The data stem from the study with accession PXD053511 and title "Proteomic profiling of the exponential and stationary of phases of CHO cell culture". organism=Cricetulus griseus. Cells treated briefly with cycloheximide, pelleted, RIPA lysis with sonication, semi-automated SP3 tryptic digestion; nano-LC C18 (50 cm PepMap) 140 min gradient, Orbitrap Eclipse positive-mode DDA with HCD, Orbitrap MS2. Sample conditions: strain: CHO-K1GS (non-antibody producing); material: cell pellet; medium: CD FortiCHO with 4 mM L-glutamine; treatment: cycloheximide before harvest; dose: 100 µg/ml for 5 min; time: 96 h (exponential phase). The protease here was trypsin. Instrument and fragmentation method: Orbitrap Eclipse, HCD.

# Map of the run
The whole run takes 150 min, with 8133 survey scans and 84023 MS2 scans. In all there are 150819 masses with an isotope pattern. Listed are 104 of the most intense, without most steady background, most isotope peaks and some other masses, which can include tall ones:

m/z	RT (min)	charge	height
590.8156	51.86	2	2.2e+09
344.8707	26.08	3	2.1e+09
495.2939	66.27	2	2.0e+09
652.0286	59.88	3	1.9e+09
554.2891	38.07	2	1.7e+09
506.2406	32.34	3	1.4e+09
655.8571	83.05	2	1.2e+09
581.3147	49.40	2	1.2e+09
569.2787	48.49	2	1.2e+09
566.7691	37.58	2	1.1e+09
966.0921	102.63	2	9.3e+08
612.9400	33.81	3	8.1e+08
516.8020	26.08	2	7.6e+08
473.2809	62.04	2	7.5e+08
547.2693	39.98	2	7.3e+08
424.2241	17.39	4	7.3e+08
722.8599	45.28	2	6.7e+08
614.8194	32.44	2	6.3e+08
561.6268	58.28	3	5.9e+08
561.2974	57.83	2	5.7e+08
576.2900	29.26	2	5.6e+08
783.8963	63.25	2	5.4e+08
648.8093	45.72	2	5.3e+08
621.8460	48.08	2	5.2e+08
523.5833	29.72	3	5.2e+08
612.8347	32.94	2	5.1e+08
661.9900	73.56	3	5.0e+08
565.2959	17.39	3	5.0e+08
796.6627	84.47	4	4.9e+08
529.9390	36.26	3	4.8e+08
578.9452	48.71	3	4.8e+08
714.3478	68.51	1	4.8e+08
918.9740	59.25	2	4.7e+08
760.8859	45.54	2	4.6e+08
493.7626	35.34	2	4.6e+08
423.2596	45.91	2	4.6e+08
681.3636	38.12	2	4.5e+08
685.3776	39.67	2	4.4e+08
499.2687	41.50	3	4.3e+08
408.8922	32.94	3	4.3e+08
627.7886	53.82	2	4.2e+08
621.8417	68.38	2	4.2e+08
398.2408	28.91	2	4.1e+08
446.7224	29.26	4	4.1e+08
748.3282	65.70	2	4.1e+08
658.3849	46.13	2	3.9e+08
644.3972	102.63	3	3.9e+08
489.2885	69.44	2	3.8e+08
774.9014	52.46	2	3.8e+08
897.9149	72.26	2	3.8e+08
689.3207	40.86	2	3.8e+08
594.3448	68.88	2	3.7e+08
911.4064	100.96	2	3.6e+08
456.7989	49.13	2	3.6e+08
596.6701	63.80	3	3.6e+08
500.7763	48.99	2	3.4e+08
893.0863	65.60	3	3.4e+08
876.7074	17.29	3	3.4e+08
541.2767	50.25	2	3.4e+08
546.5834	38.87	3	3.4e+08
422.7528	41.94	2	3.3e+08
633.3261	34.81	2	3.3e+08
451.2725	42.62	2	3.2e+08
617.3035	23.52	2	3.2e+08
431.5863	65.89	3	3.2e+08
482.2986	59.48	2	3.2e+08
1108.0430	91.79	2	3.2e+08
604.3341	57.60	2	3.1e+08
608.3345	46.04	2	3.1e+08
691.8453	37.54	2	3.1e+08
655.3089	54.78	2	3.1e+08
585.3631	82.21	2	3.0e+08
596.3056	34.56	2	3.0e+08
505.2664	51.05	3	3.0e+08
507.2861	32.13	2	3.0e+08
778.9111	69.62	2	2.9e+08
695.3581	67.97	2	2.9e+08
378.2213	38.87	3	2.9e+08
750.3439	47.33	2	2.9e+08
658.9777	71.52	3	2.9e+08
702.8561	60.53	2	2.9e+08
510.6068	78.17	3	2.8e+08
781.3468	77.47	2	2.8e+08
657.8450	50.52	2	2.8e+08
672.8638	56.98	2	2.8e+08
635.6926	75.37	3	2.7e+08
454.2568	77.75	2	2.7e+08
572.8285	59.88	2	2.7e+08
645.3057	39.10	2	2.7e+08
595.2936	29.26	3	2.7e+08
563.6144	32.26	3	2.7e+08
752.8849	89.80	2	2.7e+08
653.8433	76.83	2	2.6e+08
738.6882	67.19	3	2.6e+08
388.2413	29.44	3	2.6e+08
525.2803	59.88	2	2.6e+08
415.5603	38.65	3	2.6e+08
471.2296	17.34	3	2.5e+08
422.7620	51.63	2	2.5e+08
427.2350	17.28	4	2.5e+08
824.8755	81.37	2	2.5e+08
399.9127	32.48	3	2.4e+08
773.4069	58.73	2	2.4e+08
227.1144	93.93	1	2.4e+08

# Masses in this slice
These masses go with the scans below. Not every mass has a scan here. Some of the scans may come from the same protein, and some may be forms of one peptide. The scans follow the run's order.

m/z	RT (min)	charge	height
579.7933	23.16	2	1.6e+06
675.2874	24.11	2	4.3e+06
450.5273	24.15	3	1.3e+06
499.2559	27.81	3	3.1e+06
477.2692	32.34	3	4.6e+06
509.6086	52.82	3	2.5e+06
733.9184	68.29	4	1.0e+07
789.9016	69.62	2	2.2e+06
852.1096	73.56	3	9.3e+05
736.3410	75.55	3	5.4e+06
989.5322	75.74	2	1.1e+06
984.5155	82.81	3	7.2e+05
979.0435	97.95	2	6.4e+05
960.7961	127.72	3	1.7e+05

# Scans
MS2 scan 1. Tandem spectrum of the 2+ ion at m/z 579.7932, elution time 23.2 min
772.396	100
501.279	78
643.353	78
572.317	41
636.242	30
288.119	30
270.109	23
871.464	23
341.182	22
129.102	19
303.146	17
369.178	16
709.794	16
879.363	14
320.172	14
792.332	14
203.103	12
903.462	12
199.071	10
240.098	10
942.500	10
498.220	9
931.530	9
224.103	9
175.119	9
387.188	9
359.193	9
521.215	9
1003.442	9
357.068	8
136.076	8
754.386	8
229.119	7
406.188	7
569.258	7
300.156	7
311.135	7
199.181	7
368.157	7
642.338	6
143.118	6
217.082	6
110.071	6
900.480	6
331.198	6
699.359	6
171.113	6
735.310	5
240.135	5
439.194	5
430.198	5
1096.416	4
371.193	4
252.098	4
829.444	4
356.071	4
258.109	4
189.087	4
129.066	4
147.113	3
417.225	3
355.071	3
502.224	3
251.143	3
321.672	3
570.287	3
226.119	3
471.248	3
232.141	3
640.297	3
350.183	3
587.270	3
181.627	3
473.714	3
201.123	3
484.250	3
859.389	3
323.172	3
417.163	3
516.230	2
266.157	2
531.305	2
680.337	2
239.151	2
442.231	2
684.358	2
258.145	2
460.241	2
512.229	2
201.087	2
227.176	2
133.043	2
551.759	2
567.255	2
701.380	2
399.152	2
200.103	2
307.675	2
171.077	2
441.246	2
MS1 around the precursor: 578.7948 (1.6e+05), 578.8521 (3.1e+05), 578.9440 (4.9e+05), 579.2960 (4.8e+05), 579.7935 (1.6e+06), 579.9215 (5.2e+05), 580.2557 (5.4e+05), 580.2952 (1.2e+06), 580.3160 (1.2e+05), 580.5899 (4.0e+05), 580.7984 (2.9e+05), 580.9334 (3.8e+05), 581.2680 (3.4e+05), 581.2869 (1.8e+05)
Peak assignments: y1 +R 175.119 | y2 +G 232.141 | y5 +PAT 501.279 | y6 +A 572.317 | y7 +A 643.353 | y8 +E 772.396 | y9 +V 871.464 | y10 +A 942.500 | b2 +ES 217.082 | b3 +A 288.119 | b4 +V 387.188 | b5 +E 516.230 | b6 +A 587.270 | y5-NH3 484.250 | y8-H2O 754.386 | b2-H2O 199.071 | b3-H2O 270.109 | b4-H2O 369.178 | b5-H2O 498.220 | b6-H2O 569.258 | b7-H2O 640.297 | a2 189.087 | a4 359.193 | AV-CO internal 143.118 | AV internal 171.113 | EA internal 201.087 | VE-CO internal 201.123 | VE internal 229.119 | AAP internal 240.135 | SAV internal 258.145 | AVE internal 300.156 | APAT internal 341.182 | AVEA internal 371.193
Rank 1: ESAVEAAPATGR
Chance of being right: 0.99
Alternative assignments: none
Protein: Semaphorin-3B (Sema3b, G3H8C9)
Apparently also in the isolation window: YRPPQGC[Carbamidomethyl]SGVDDC[Carbamidomethyl]AR (3+), giving b2 320.172 | y3 406.188 | b3 417.225 | y4 521.215 | y5 636.242 | b5 642.338 | b6 699.359 | y6 735.310 | y7 792.332 | b7 859.389 | y8 879.363 | b9 1003.442 | y10 1096.416

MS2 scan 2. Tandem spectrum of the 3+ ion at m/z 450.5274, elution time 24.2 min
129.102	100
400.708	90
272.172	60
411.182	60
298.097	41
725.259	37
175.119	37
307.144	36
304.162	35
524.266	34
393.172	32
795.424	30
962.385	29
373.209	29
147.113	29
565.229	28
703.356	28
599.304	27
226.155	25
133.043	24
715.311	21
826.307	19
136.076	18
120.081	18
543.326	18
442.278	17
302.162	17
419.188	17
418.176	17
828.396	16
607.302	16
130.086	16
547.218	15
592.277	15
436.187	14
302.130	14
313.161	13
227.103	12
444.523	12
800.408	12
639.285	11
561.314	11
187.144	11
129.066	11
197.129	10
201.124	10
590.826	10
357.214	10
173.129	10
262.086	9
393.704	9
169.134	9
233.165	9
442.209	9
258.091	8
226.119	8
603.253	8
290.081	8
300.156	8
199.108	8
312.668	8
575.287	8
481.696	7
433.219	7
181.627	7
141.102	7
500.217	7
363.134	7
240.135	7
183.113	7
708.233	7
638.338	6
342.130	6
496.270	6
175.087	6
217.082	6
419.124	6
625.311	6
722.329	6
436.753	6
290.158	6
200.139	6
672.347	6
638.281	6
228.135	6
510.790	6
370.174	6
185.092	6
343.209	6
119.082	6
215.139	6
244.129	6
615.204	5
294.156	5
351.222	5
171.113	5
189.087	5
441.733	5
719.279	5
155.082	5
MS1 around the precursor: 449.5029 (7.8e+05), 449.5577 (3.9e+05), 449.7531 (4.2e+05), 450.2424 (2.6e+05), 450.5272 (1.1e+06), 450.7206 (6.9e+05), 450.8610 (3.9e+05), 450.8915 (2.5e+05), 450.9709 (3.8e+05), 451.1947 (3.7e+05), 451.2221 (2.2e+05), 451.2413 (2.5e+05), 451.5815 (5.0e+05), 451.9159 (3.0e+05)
Peak assignments: y1 +K 147.113 | y2 +C[Carbamidomethyl] 307.144 | y3 +E 436.187 | y4 +E 565.229 | y5 +C[Carbamidomethyl] 725.259 | y5²⁺ 363.134 | y6 +T 826.307 | b2 +HC[Carbamidomethyl] 298.097 | b3 +L 411.182 | b4 +L 524.266 | b5 +T 625.311 | b5²⁺ 313.161 | b6²⁺ +C[Carbamidomethyl] 393.172 | y1-H2O 129.102 | y1-NH3 130.086 | y3-H2O 418.176 | y4-H2O 547.218 | y5-NH3 708.233 | b5-H2O 607.302 | a4 496.270 | precursor-H2O³⁺ 444.523 | C[Carbamidomethyl]EE internal 419.124 | immonium C(cam) 133.043
Rank 1: HC[Carbamidomethyl]LLTC[Carbamidomethyl]EEC[Carbamidomethyl]K
Chance of being right: 0.99
Alternative assignments: none
Protein: OCIA domain containing 2 (Ociad2, G3IEB3)

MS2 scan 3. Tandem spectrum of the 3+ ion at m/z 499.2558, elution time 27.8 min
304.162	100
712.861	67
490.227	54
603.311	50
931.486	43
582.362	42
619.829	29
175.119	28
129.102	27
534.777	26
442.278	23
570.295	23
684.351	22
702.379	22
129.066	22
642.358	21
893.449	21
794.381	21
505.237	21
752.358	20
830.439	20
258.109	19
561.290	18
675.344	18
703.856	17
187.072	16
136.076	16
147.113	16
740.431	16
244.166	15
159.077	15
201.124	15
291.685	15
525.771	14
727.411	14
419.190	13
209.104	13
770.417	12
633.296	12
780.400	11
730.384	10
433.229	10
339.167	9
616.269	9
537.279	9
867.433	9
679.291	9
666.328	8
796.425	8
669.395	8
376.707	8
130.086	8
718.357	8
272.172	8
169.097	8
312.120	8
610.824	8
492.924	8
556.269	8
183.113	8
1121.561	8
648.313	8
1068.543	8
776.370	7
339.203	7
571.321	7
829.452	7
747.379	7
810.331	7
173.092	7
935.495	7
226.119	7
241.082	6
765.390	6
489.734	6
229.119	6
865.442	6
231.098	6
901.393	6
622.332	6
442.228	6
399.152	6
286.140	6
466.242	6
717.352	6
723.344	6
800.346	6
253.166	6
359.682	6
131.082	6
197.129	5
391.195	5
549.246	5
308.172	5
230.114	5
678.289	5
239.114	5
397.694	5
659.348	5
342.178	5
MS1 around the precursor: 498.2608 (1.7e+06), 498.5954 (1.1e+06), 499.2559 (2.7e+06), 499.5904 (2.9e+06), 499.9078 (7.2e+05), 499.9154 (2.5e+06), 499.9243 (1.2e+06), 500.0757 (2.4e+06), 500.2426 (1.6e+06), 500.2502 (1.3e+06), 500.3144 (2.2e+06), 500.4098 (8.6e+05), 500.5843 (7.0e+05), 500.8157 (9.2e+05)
Peak assignments: y1 +R 175.119 | y2 +E 304.162 | y3 +D 419.190 | y4 +A 490.227 | y5 +L 603.311 | y6 +V 702.379 | y7 +Q 830.439 | y8 +T 931.486 | y8²⁺ 466.242 | y9 +H 1068.543 | y9²⁺ 534.777 | y10²⁺ +A 570.295 | y11²⁺ +V 619.829 | y12²⁺ +E 684.351 | y13²⁺ +G 712.861 | b2 +AG 129.066 | b3 +E 258.109 | b7 666.328 | b8 +Q 794.381 | b8²⁺ 397.694 | b9 +V 893.449 | y9-H2O²⁺ 525.771 | y10-H2O²⁺ 561.290 | y11-H2O²⁺ 610.824 | y12-H2O²⁺ 675.344 | y13-H2O²⁺ 703.856 | b4-H2O 339.167 | b7-H2O 648.313 | b8-H2O 776.370 | a3 230.114 | GE-CO internal 159.077 | GE internal 187.072 | EV-CO internal 201.124 | AH internal 209.104 | EV internal 229.119 | HT internal 239.114 | GEV internal 286.140 | VAH internal 308.172
Rank 1: AGEVAHTQVLADER
Chance of being right: 0.99
Alternative assignments: none
Protein: Semaphorin-3B (Sema3b, G3H8C9)

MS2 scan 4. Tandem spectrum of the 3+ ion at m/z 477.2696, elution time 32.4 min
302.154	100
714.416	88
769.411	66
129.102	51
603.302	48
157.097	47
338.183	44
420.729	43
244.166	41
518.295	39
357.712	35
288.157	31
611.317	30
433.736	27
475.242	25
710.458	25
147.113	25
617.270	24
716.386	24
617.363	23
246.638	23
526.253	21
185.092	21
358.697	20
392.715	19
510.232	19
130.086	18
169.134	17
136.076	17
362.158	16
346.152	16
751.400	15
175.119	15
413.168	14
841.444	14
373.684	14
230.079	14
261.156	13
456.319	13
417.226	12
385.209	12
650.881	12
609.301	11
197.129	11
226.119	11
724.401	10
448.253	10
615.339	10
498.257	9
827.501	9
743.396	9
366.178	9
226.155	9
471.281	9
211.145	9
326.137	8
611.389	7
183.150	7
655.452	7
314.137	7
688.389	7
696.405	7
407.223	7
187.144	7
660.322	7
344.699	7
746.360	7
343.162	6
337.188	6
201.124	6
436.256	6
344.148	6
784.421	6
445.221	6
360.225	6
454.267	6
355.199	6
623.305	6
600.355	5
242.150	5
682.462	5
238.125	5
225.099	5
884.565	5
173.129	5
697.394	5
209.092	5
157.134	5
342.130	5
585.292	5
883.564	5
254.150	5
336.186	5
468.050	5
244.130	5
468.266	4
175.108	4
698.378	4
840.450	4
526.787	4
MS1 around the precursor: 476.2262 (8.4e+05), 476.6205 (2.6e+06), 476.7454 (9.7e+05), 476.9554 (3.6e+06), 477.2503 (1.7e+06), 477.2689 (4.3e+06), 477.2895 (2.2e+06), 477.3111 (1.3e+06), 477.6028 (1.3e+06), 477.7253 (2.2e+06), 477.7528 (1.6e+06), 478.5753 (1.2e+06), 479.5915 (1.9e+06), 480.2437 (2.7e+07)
Peak assignments: y1 +K 147.113 | y2 +N 261.156 | y3 +V 360.225 | y5 +GT 518.295 | y6 +V 617.363 | y7 +P 714.416 | y7²⁺ 357.712 | y8 +L 827.501 | b2 +HS 225.099 | b3 +H 362.158 | b4 +L 475.242 | b4²⁺ 238.125 | b5 +Q 603.302 | b5²⁺ 302.154 | b6 +L 716.386 | b6²⁺ 358.697 | b7²⁺ +P 407.223 | y1-H2O 129.102 | y1-NH3 130.086 | y2-NH3 244.130 | y7-H2O 696.405 | y7-NH3 697.394 | b3-H2O 344.148 | b5-H2O 585.292 | b6-H2O 698.378 | b10-H2O²⁺ 526.787 | a6 688.389 | PVG internal 254.150 | SHL internal 338.183 | PVGT internal 355.199 | PVGTV internal 454.267
Rank 1: HSHLQLPVGTVNK
Chance of being right: 0.99
Alternative assignments: none
Protein: Cyclin-T1 (Ccnt1, G3ILA5)
Apparently also in the isolation window: KTSEVDLAKPLVK (3+), giving y4 456.319 | y6 655.452 | b6 660.322 | y8 883.564

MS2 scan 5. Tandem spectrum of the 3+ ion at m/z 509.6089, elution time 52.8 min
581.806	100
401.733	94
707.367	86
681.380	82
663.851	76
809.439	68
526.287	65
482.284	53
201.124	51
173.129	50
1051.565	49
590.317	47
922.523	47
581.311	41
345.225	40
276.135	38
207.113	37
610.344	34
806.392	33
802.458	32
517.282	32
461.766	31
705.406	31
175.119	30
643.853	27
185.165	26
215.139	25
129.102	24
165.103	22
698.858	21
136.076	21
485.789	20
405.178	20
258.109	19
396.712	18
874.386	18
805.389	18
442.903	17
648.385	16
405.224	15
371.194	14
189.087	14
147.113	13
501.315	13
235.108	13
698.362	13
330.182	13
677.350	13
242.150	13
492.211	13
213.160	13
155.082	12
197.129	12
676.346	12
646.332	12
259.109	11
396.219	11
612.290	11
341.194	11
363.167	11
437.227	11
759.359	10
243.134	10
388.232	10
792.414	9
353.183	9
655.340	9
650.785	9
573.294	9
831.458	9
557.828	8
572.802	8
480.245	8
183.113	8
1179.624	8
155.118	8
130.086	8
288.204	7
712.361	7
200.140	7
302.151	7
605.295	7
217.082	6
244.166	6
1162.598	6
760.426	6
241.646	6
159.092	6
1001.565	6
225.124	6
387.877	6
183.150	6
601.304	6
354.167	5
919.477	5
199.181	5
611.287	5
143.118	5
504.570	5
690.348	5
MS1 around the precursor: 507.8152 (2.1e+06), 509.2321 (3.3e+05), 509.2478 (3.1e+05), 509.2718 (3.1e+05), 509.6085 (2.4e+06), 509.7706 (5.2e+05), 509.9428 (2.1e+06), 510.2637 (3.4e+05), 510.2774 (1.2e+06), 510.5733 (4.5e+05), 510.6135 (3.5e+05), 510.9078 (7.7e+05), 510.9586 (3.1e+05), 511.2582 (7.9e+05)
Peak assignments: y1 +R 175.119 | y2 +I 288.204 | y3 +G 345.225 | y4 +H 482.284 | y4²⁺ 241.646 | y5 +Q 610.344 | y6 +A 681.380 | y6²⁺ 341.194 | y7 +Q 809.439 | y7²⁺ 405.224 | y8 +L 922.523 | y8²⁺ 461.766 | y9 +E 1051.565 | y9²⁺ 526.287 | y10 +Q 1179.624 | y10²⁺ 590.317 | y11²⁺ +F 663.851 | y11³⁺ 442.903 | y12²⁺ +S 707.367 | b2 +LS 201.124 | b5 +FQE 605.295 | y7-NH3 792.414 | y7-NH3²⁺ 396.712 | y9-H2O²⁺ 517.282 | y10-NH3 1162.598 | y10-H2O²⁺ 581.311 | y10-NH3²⁺ 581.806 | y11-NH3²⁺ 655.340 | y12-H2O²⁺ 698.362 | y12-NH3²⁺ 698.858 | b2-H2O 183.113 | b3-H2O 330.182 | a2 173.129 | SF-CO internal 207.113 | EL-CO internal 215.139 | EL-H2O internal 225.124 | SF internal 235.108 | LQ internal 242.150 | EL internal 243.134 | QE internal 258.109 | FQ internal 276.135 | QEL-H2O internal 353.183 | SFQ internal 363.167 | QEL internal 371.194 | FQE internal 405.178 | SFQE internal 492.211
Rank 1: LSFQELQAQHGIR
Chance of being right: 0.99
Alternative assignments: none
Protein: Semaphorin-3B (Sema3b, G3H8C9)

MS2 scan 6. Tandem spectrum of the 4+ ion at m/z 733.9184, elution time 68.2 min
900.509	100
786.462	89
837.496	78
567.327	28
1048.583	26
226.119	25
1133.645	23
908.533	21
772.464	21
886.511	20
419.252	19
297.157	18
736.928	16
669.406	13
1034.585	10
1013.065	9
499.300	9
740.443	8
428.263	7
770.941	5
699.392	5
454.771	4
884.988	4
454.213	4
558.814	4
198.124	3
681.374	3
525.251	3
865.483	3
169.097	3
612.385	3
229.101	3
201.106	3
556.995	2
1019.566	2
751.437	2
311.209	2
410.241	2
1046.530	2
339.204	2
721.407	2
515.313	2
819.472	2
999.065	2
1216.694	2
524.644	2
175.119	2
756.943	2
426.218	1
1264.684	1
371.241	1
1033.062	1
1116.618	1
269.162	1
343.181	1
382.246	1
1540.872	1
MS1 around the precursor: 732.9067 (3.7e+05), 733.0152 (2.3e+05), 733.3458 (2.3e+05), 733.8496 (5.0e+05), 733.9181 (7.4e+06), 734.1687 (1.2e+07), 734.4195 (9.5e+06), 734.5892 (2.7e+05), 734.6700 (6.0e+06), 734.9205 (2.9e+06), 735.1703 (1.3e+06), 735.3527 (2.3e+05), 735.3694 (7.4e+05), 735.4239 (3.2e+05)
Peak assignments: none
Rank 1: no reliable match

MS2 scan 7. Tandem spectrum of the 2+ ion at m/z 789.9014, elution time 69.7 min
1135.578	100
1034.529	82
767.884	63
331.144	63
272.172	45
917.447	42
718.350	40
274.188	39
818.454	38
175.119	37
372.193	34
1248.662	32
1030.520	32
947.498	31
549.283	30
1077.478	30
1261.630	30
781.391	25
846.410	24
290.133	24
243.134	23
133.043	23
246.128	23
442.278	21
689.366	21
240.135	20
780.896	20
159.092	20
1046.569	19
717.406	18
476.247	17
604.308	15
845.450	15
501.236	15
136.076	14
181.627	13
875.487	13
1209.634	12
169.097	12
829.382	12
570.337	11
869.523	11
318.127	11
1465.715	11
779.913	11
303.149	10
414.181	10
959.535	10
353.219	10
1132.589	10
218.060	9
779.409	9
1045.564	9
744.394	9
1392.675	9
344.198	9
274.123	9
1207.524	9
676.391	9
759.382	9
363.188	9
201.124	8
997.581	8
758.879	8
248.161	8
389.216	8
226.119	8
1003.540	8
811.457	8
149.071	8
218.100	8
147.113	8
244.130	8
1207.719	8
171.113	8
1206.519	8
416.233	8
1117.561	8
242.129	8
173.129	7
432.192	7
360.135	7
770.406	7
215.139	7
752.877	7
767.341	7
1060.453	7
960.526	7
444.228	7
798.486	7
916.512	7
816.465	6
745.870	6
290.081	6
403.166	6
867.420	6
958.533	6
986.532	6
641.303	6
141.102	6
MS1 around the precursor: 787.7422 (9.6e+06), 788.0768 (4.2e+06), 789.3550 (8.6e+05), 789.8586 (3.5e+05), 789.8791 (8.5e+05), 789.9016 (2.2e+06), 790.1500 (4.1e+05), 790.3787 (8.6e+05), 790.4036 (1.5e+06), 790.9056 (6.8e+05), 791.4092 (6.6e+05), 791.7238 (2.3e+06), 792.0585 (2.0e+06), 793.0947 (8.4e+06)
Peak assignments: y1 +R 175.119 | y2 +P 272.172 | y4 +GL 442.278 | y5 +Q 570.337 | y6 +F 717.406 | y7 +T 818.454 | y8 +E 947.498 | y9 +S 1034.529 | y10 +T 1135.578 | y11 +L 1248.662 | y13 +GC[Carbamidomethyl] 1465.715 | b2 +IG 171.113 | b3 +C[Carbamidomethyl] 331.144 | b4 +L 444.228 | y10-H2O 1117.561 | a3 303.149 | a4 416.233 | precursor-H2O²⁺ 780.896 | precursor-NH3²⁺ 781.391 | GC[Carbamidomethyl]LT internal 432.192 | immonium C(cam) 133.043
Rank 1: IGC[Carbamidomethyl]LTSETFQGLPR
Chance of being right: 0.99
Alternative assignments: none
Protein: Adhesion G protein-coupled receptor A2 (A0A8C2MEU8)

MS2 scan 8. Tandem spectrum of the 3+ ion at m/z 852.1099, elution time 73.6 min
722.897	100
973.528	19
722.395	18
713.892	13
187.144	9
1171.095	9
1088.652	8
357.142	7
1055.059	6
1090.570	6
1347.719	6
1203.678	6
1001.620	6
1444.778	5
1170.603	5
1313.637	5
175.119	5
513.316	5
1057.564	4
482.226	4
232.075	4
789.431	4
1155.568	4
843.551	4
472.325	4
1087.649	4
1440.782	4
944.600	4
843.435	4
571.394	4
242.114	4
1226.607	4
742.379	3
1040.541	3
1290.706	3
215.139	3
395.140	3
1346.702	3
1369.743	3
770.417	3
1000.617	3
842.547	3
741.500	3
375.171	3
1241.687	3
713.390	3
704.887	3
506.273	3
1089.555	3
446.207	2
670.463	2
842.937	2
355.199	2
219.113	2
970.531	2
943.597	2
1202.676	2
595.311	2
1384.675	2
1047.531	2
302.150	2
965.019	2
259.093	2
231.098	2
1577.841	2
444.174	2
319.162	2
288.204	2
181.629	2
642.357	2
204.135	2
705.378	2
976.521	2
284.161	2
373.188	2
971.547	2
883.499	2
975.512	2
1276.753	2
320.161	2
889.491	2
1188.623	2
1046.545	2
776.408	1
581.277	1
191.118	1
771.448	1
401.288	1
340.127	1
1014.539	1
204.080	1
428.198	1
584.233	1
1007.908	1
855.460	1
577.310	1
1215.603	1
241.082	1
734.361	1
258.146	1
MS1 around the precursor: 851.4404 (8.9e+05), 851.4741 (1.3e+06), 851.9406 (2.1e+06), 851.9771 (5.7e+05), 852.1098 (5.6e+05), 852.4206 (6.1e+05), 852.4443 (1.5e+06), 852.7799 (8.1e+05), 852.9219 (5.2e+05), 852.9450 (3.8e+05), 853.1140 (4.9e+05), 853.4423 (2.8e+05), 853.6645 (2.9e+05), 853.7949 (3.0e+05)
Peak assignments: y1 +R 175.119 | y2 +L 288.204 | y4 +PQ 513.316 | y5 +E 642.357 | y6 +Q 770.417 | y7 +L 883.499 | y8 +S 970.531 | y9 +S 1057.564 | y11 +AL 1241.687 | y12 +Q 1369.743 | y13 +A 1440.782 | y14 +H 1577.841 | y14²⁺ 789.431 | y18²⁺ 973.528 | y19²⁺ +Y 1055.059 | y20²⁺ +A 1090.570 | y21²⁺ +C[Carbamidomethyl] 1170.603 | b2 +TL 215.139 | b3 +C[Carbamidomethyl] 375.171 | b4 +A 446.207 | b12 1313.637 | b13 +A 1384.675 | y9-NH3 1040.541 | y10-NH3²⁺ 577.310 | y18-NH3²⁺ 965.019 | y19-NH3²⁺ 1046.545 | b4-H2O 428.198 | a2 187.144 | C[Carbamidomethyl]AY internal 395.140 | PSALH internal 506.273 | y21²⁺ iso1 1171.095
Rank 1: TLC[Carbamidomethyl]AYPSALHAQALSSLQEPQLR
Chance of being right: 0.99
Alternative assignments: none
Protein: Adhesion G protein-coupled receptor A2 (A0A8C2MEU8)
Apparently also in the isolation window: FATASADGQIFIYDGK (2+), giving y2 204.135 | b2 219.113 | y3 319.162 | b3 320.161 | y4 482.226 | y5 595.311 | y6 742.379 | y7 855.460 | y10 1155.568 | y11 1226.607

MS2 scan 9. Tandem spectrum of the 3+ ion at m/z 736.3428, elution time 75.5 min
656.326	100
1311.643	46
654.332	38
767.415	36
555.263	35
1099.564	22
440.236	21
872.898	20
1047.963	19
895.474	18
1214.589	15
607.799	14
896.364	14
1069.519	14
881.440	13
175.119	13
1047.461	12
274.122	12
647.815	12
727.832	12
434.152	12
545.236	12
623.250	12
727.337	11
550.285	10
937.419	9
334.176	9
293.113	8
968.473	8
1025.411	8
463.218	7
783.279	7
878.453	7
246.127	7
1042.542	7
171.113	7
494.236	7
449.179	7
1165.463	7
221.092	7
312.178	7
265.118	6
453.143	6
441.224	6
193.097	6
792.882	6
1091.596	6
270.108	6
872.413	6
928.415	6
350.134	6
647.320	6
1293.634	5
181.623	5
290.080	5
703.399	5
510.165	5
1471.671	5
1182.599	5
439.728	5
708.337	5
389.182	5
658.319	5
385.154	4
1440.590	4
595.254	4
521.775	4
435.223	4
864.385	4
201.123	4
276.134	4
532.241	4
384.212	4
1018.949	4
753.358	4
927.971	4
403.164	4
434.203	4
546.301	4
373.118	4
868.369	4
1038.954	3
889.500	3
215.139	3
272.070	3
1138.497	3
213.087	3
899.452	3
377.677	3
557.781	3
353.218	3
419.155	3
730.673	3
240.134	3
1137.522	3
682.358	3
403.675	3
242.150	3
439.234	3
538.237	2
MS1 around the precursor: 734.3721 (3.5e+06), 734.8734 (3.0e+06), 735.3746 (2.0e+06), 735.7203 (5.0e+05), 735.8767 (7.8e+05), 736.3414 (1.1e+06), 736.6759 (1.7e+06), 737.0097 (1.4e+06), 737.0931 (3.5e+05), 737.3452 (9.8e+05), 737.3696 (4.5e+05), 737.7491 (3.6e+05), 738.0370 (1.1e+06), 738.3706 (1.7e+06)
Peak assignments: y7 881.440 | y7²⁺ 441.224 | y8 +S 968.473 | y9 +T 1069.519 | y10 +L 1182.599 | b4 494.236 | b7²⁺ +ENC[Carbamidomethyl] 449.179 | b8 +Q 1025.411 | b9 +L 1138.497 | y4-NH3²⁺ 246.127 | y11-NH3 1293.634 | y11-NH3²⁺ 647.320 | y12-NH3²⁺ 727.337 | y12-NH3²⁺ iso1 727.832
Rank 1: HEQVENC[Carbamidomethyl]QLTSPFEDVFK
Chance of being right: 0.90
Alternative assignments: none
Protein: DNA polymerase alpha subunit B (Pola2, G3IIW2)
Apparently also in the isolation window: IGYEC[Carbamidomethyl]LC[Carbamidomethyl]PNGFQLVDQHR (3+), giving b2 171.113 | y1 175.119 | y2 312.178 | b3 334.176 | y3 440.236 | b4 463.218 | y4 555.263 | b5 623.250 | y5 654.332 | y6 767.415 | y7 895.474 | b7 896.364 | y8 1042.542 | y9 1099.564

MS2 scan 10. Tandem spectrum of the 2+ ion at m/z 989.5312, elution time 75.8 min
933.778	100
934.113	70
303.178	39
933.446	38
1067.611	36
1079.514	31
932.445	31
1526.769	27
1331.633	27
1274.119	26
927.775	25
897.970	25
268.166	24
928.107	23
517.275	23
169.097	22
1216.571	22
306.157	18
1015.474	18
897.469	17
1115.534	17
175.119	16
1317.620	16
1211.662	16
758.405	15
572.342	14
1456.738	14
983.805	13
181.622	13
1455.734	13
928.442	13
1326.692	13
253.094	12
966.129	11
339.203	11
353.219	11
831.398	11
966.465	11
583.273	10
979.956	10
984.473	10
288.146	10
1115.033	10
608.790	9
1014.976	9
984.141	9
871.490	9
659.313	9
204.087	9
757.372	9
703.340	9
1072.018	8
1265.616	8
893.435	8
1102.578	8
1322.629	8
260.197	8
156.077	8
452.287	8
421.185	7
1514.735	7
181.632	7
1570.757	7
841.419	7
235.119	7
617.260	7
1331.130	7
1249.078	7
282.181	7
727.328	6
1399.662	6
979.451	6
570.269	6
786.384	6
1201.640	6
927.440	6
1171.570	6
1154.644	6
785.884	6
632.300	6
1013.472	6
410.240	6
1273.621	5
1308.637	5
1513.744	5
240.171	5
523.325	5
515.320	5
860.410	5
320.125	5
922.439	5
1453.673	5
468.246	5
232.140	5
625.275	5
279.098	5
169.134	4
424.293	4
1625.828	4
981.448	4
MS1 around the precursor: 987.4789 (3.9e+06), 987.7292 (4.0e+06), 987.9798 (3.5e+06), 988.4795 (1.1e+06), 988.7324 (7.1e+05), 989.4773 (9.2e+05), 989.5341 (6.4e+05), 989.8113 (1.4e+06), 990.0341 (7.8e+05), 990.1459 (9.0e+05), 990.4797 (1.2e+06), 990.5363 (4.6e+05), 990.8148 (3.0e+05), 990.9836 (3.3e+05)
Peak assignments: y2 +LK 260.197 | y5 +PAS 515.320 | y6 +G 572.342 | y8 +GE 758.405 | y9 +L 871.490 | y11 +PV 1067.611 | y12 +S 1154.644 | y13 +G 1211.662 | y14 +D 1326.692 | y15 +E 1455.734 | y16 +A 1526.769 | y17 +V 1625.828 | y19²⁺ +PA 897.469 | b3 +ALP 282.181 | b4 +A 353.219 | b5 +V 452.287 | b6 +A 523.325 | b10-H2O 893.435 | a5 424.293 | y19²⁺ iso1 897.970 | y15 iso1 1456.738
Rank 1: ALPAVAEDGSPVLGEGPASLK
Chance of being right: 0.99
Alternative assignments: none
Protein: Adhesion G protein-coupled receptor A2 (A0A8C2MEU8)

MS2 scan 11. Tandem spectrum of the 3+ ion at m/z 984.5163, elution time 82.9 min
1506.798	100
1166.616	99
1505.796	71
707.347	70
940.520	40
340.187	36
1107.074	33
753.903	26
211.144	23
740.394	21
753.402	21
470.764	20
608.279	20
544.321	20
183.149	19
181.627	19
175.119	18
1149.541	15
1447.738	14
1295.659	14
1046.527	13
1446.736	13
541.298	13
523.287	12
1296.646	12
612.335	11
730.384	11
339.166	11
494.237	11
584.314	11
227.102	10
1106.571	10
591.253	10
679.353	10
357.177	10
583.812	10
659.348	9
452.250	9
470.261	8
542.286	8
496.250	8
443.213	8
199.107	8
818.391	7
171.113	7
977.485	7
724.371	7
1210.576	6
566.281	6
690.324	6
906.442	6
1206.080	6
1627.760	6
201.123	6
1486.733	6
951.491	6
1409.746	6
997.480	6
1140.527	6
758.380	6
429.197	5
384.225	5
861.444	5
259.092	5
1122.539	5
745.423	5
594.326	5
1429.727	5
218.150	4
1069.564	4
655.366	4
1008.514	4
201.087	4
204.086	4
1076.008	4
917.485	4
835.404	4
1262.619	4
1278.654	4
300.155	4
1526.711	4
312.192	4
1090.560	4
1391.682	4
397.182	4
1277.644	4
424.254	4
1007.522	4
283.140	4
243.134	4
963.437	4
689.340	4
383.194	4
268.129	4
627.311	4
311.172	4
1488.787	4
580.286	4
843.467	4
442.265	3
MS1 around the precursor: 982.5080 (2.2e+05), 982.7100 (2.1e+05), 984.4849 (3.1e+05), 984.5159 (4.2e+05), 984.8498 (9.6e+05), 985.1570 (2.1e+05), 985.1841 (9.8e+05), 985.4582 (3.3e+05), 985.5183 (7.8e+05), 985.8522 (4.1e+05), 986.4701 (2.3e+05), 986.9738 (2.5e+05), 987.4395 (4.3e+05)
Peak assignments: y1 +R 175.119 | y4 +QQL 544.321 | y5 +D 659.348 | y6 +A 730.384 | y7 +L 843.467 | y8 +P 940.520 | y8²⁺ 470.764 | y9 +E 1069.564 | y10 +P 1166.616 | y10²⁺ 583.812 | y11 +E 1295.659 | y13 +PL 1505.796 | y13²⁺ 753.402 | y21²⁺ 1106.571 | b4 357.177 | b5 +L 470.261 | b6 +A 541.298 | b7 +A 612.335 | b8 +Q 740.394 | b11 +PGG 951.491 | b16 1446.736 | y11-H2O 1277.644 | b3-H2O 268.129 | b4-H2O 339.166 | b5-H2O 452.250 | b6-H2O 523.287 | b7-H2O 594.326 | a2 201.123 | a5 442.265 | PL-CO internal 183.149 | EP-CO internal 199.107 | PL internal 211.144 | EP internal 227.102 | LE internal 243.134 | QPG internal 283.140 | NVP internal 311.172 | PLE internal 340.187 | LAAQ internal 384.225 | PGQN internal 397.182 | NVPL internal 424.254 | PGGPGQ internal 494.237 | PGQNV internal 496.250 | PLEPE internal 566.281 | y10²⁺ iso1 584.314 | y13²⁺ iso1 753.903 | y11-H2O iso1 1278.654 | b16 iso1 1447.738 | y13 iso1 1506.798
Rank 1: EVGALAAQPGGPGQNVPLEPEPLADQQLR
Chance of being right: 0.99
Alternative assignments: none
Protein: Adhesion G protein-coupled receptor A2 (A0A8C2MEU8)
Apparently also in the isolation window: VAEELIFGTDHITTGASSDFDNATQIAK (3+), giving b2 171.113 | y2 218.150 | b3 300.155 | b4 429.197 | b5 542.286 | b6 655.366 | y7 745.423 | y9 1007.522 | y10 1122.539

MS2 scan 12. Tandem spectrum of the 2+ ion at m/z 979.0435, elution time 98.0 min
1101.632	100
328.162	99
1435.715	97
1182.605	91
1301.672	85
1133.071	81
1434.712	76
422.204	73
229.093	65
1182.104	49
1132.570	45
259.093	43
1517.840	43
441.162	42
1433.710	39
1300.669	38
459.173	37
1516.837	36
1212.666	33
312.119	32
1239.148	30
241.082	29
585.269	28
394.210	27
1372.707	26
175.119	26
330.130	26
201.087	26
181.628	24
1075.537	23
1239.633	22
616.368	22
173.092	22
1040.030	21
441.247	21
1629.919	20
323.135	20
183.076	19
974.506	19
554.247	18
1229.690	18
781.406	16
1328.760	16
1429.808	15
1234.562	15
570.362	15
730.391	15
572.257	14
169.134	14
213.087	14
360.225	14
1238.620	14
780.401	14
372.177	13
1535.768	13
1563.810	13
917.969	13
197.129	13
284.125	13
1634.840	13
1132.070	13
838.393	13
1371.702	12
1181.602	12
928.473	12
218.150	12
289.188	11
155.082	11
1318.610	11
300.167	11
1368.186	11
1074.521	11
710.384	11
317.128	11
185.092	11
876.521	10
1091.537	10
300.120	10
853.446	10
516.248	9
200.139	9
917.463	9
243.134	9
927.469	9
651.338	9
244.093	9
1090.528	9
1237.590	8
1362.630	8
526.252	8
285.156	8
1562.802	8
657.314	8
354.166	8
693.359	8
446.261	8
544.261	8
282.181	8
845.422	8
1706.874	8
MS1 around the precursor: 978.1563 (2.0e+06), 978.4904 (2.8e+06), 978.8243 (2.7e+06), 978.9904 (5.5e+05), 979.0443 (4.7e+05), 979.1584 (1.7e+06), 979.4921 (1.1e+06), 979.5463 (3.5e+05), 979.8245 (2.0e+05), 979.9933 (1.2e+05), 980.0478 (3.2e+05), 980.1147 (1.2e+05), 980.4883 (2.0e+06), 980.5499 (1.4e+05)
Peak assignments: y4 446.261 | y6 +GL 616.368 | y8 +FL 876.521 | y11 +PGA 1101.632 | y12 +Q 1229.690 | y13 +V 1328.760 | y14 +T 1429.808 | y15 +S 1516.837 | y16 +I 1629.919 | b2 +NN 229.093 | b3 +V 328.162 | b4 +I 441.247 | y12-NH3 1212.666 | b7-H2O 710.384 | a3 300.167 | y15 iso1 1517.840
Rank 1: NNVISTVQPGAFLGLGELK
Chance of being right: 0.99
Alternative assignments: none
Protein: Adhesion G protein-coupled receptor A2 (A0A8C2MEU8)
Apparently also in the isolation window: EAEEIVNAMIEAAKPVYTQDC[Carbamidomethyl]PLAAAK (3+), giving b2 201.087 | y2 218.150 | y3 289.188 | b3 330.130 | y4 360.225 | b4 459.173 | y6 570.362 | b5 572.257 | y7 730.391 | y8 845.422 | y10 1074.521 | y11 1237.590 | y13 1433.710

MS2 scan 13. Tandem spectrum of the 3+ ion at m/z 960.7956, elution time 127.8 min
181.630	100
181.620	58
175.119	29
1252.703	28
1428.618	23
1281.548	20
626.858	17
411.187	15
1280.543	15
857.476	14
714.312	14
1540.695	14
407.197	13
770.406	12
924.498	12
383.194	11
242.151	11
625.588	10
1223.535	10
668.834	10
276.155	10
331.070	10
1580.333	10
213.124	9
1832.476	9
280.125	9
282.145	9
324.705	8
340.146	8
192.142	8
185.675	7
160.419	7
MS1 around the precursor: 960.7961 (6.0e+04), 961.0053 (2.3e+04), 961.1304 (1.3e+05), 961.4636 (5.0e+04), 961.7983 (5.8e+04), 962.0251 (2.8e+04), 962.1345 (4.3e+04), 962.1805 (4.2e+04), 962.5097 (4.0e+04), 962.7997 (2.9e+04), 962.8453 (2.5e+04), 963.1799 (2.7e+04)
Peak assignments: y2 +EK 276.155 | y3 +M 407.197 | y10 1223.535 | y11 +G 1280.543 | y12²⁺ +F 714.312 | y13 +I 1540.695 | b2 +[Acetyl]-AV 213.124 | b7 770.406 | b3-H2O 282.145 | b4-H2O 383.194 | y11 iso1 1281.548
Rank 1: [Acetyl]-AVSTQQLAEELQIFGLDC[Carbamidomethyl]EDALMEK
Chance of being right: 0.90
Alternative assignments: none
Protein: DNA polymerase alpha subunit B (Pola2, G3IIW2)

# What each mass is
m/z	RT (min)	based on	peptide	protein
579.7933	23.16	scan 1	ESAVEAAPATGR	Sema3b
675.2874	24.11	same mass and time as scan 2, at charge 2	HC[Carbamidomethyl]LLTC[Carbamidomethyl]EEC[Carbamidomethyl]K	Ociad2
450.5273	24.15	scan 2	HC[Carbamidomethyl]LLTC[Carbamidomethyl]EEC[Carbamidomethyl]K	Ociad2
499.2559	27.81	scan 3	AGEVAHTQVLADER	Sema3b
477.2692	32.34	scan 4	HSHLQLPVGTVNK	Ccnt1
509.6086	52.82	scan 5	LSFQELQAQHGIR	Sema3b
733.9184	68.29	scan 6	no label	-
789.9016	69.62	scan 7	IGC[Carbamidomethyl]LTSETFQGLPR	Adhesion G protein-coupled receptor A2 (A0A8C2MEU8)
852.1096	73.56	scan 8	TLC[Carbamidomethyl]AYPSALHAQALSSLQEPQLR	Adhesion G protein-coupled receptor A2 (A0A8C2MEU8)
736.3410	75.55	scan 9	HEQVENC[Carbamidomethyl]QLTSPFEDVFK	Pola2
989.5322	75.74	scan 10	ALPAVAEDGSPVLGEGPASLK	Adhesion G protein-coupled receptor A2 (A0A8C2MEU8)
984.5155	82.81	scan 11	EVGALAAQPGGPGQNVPLEPEPLADQQLR	Adhesion G protein-coupled receptor A2 (A0A8C2MEU8)
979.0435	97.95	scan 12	NNVISTVQPGAFLGLGELK	Adhesion G protein-coupled receptor A2 (A0A8C2MEU8)
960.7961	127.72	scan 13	[Acetyl]-AVSTQQLAEELQIFGLDC[Carbamidomethyl]EDALMEK	Pola2

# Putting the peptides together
- Scans 1, 3 and 5: 3 peptides of Semaphorin-3B (Sema3b, G3H8C9). These scans cover residues 33-45, 248-259 and 608-621 of its 749 residues.
- Scans 7, 8, 10, 11 and 12: 5 peptides of Adhesion G protein-coupled receptor A2 (A0A8C2MEU8). These scans cover residues 118-136, 145-158, 217-239, 566-594 and 1096-1116 of its 1336 residues.
- Scans 9 and 13: 2 peptides of DNA polymerase alpha subunit B (Pola2, G3IIW2). These scans cover residues 2-26 and 386-403 of its 600 residues.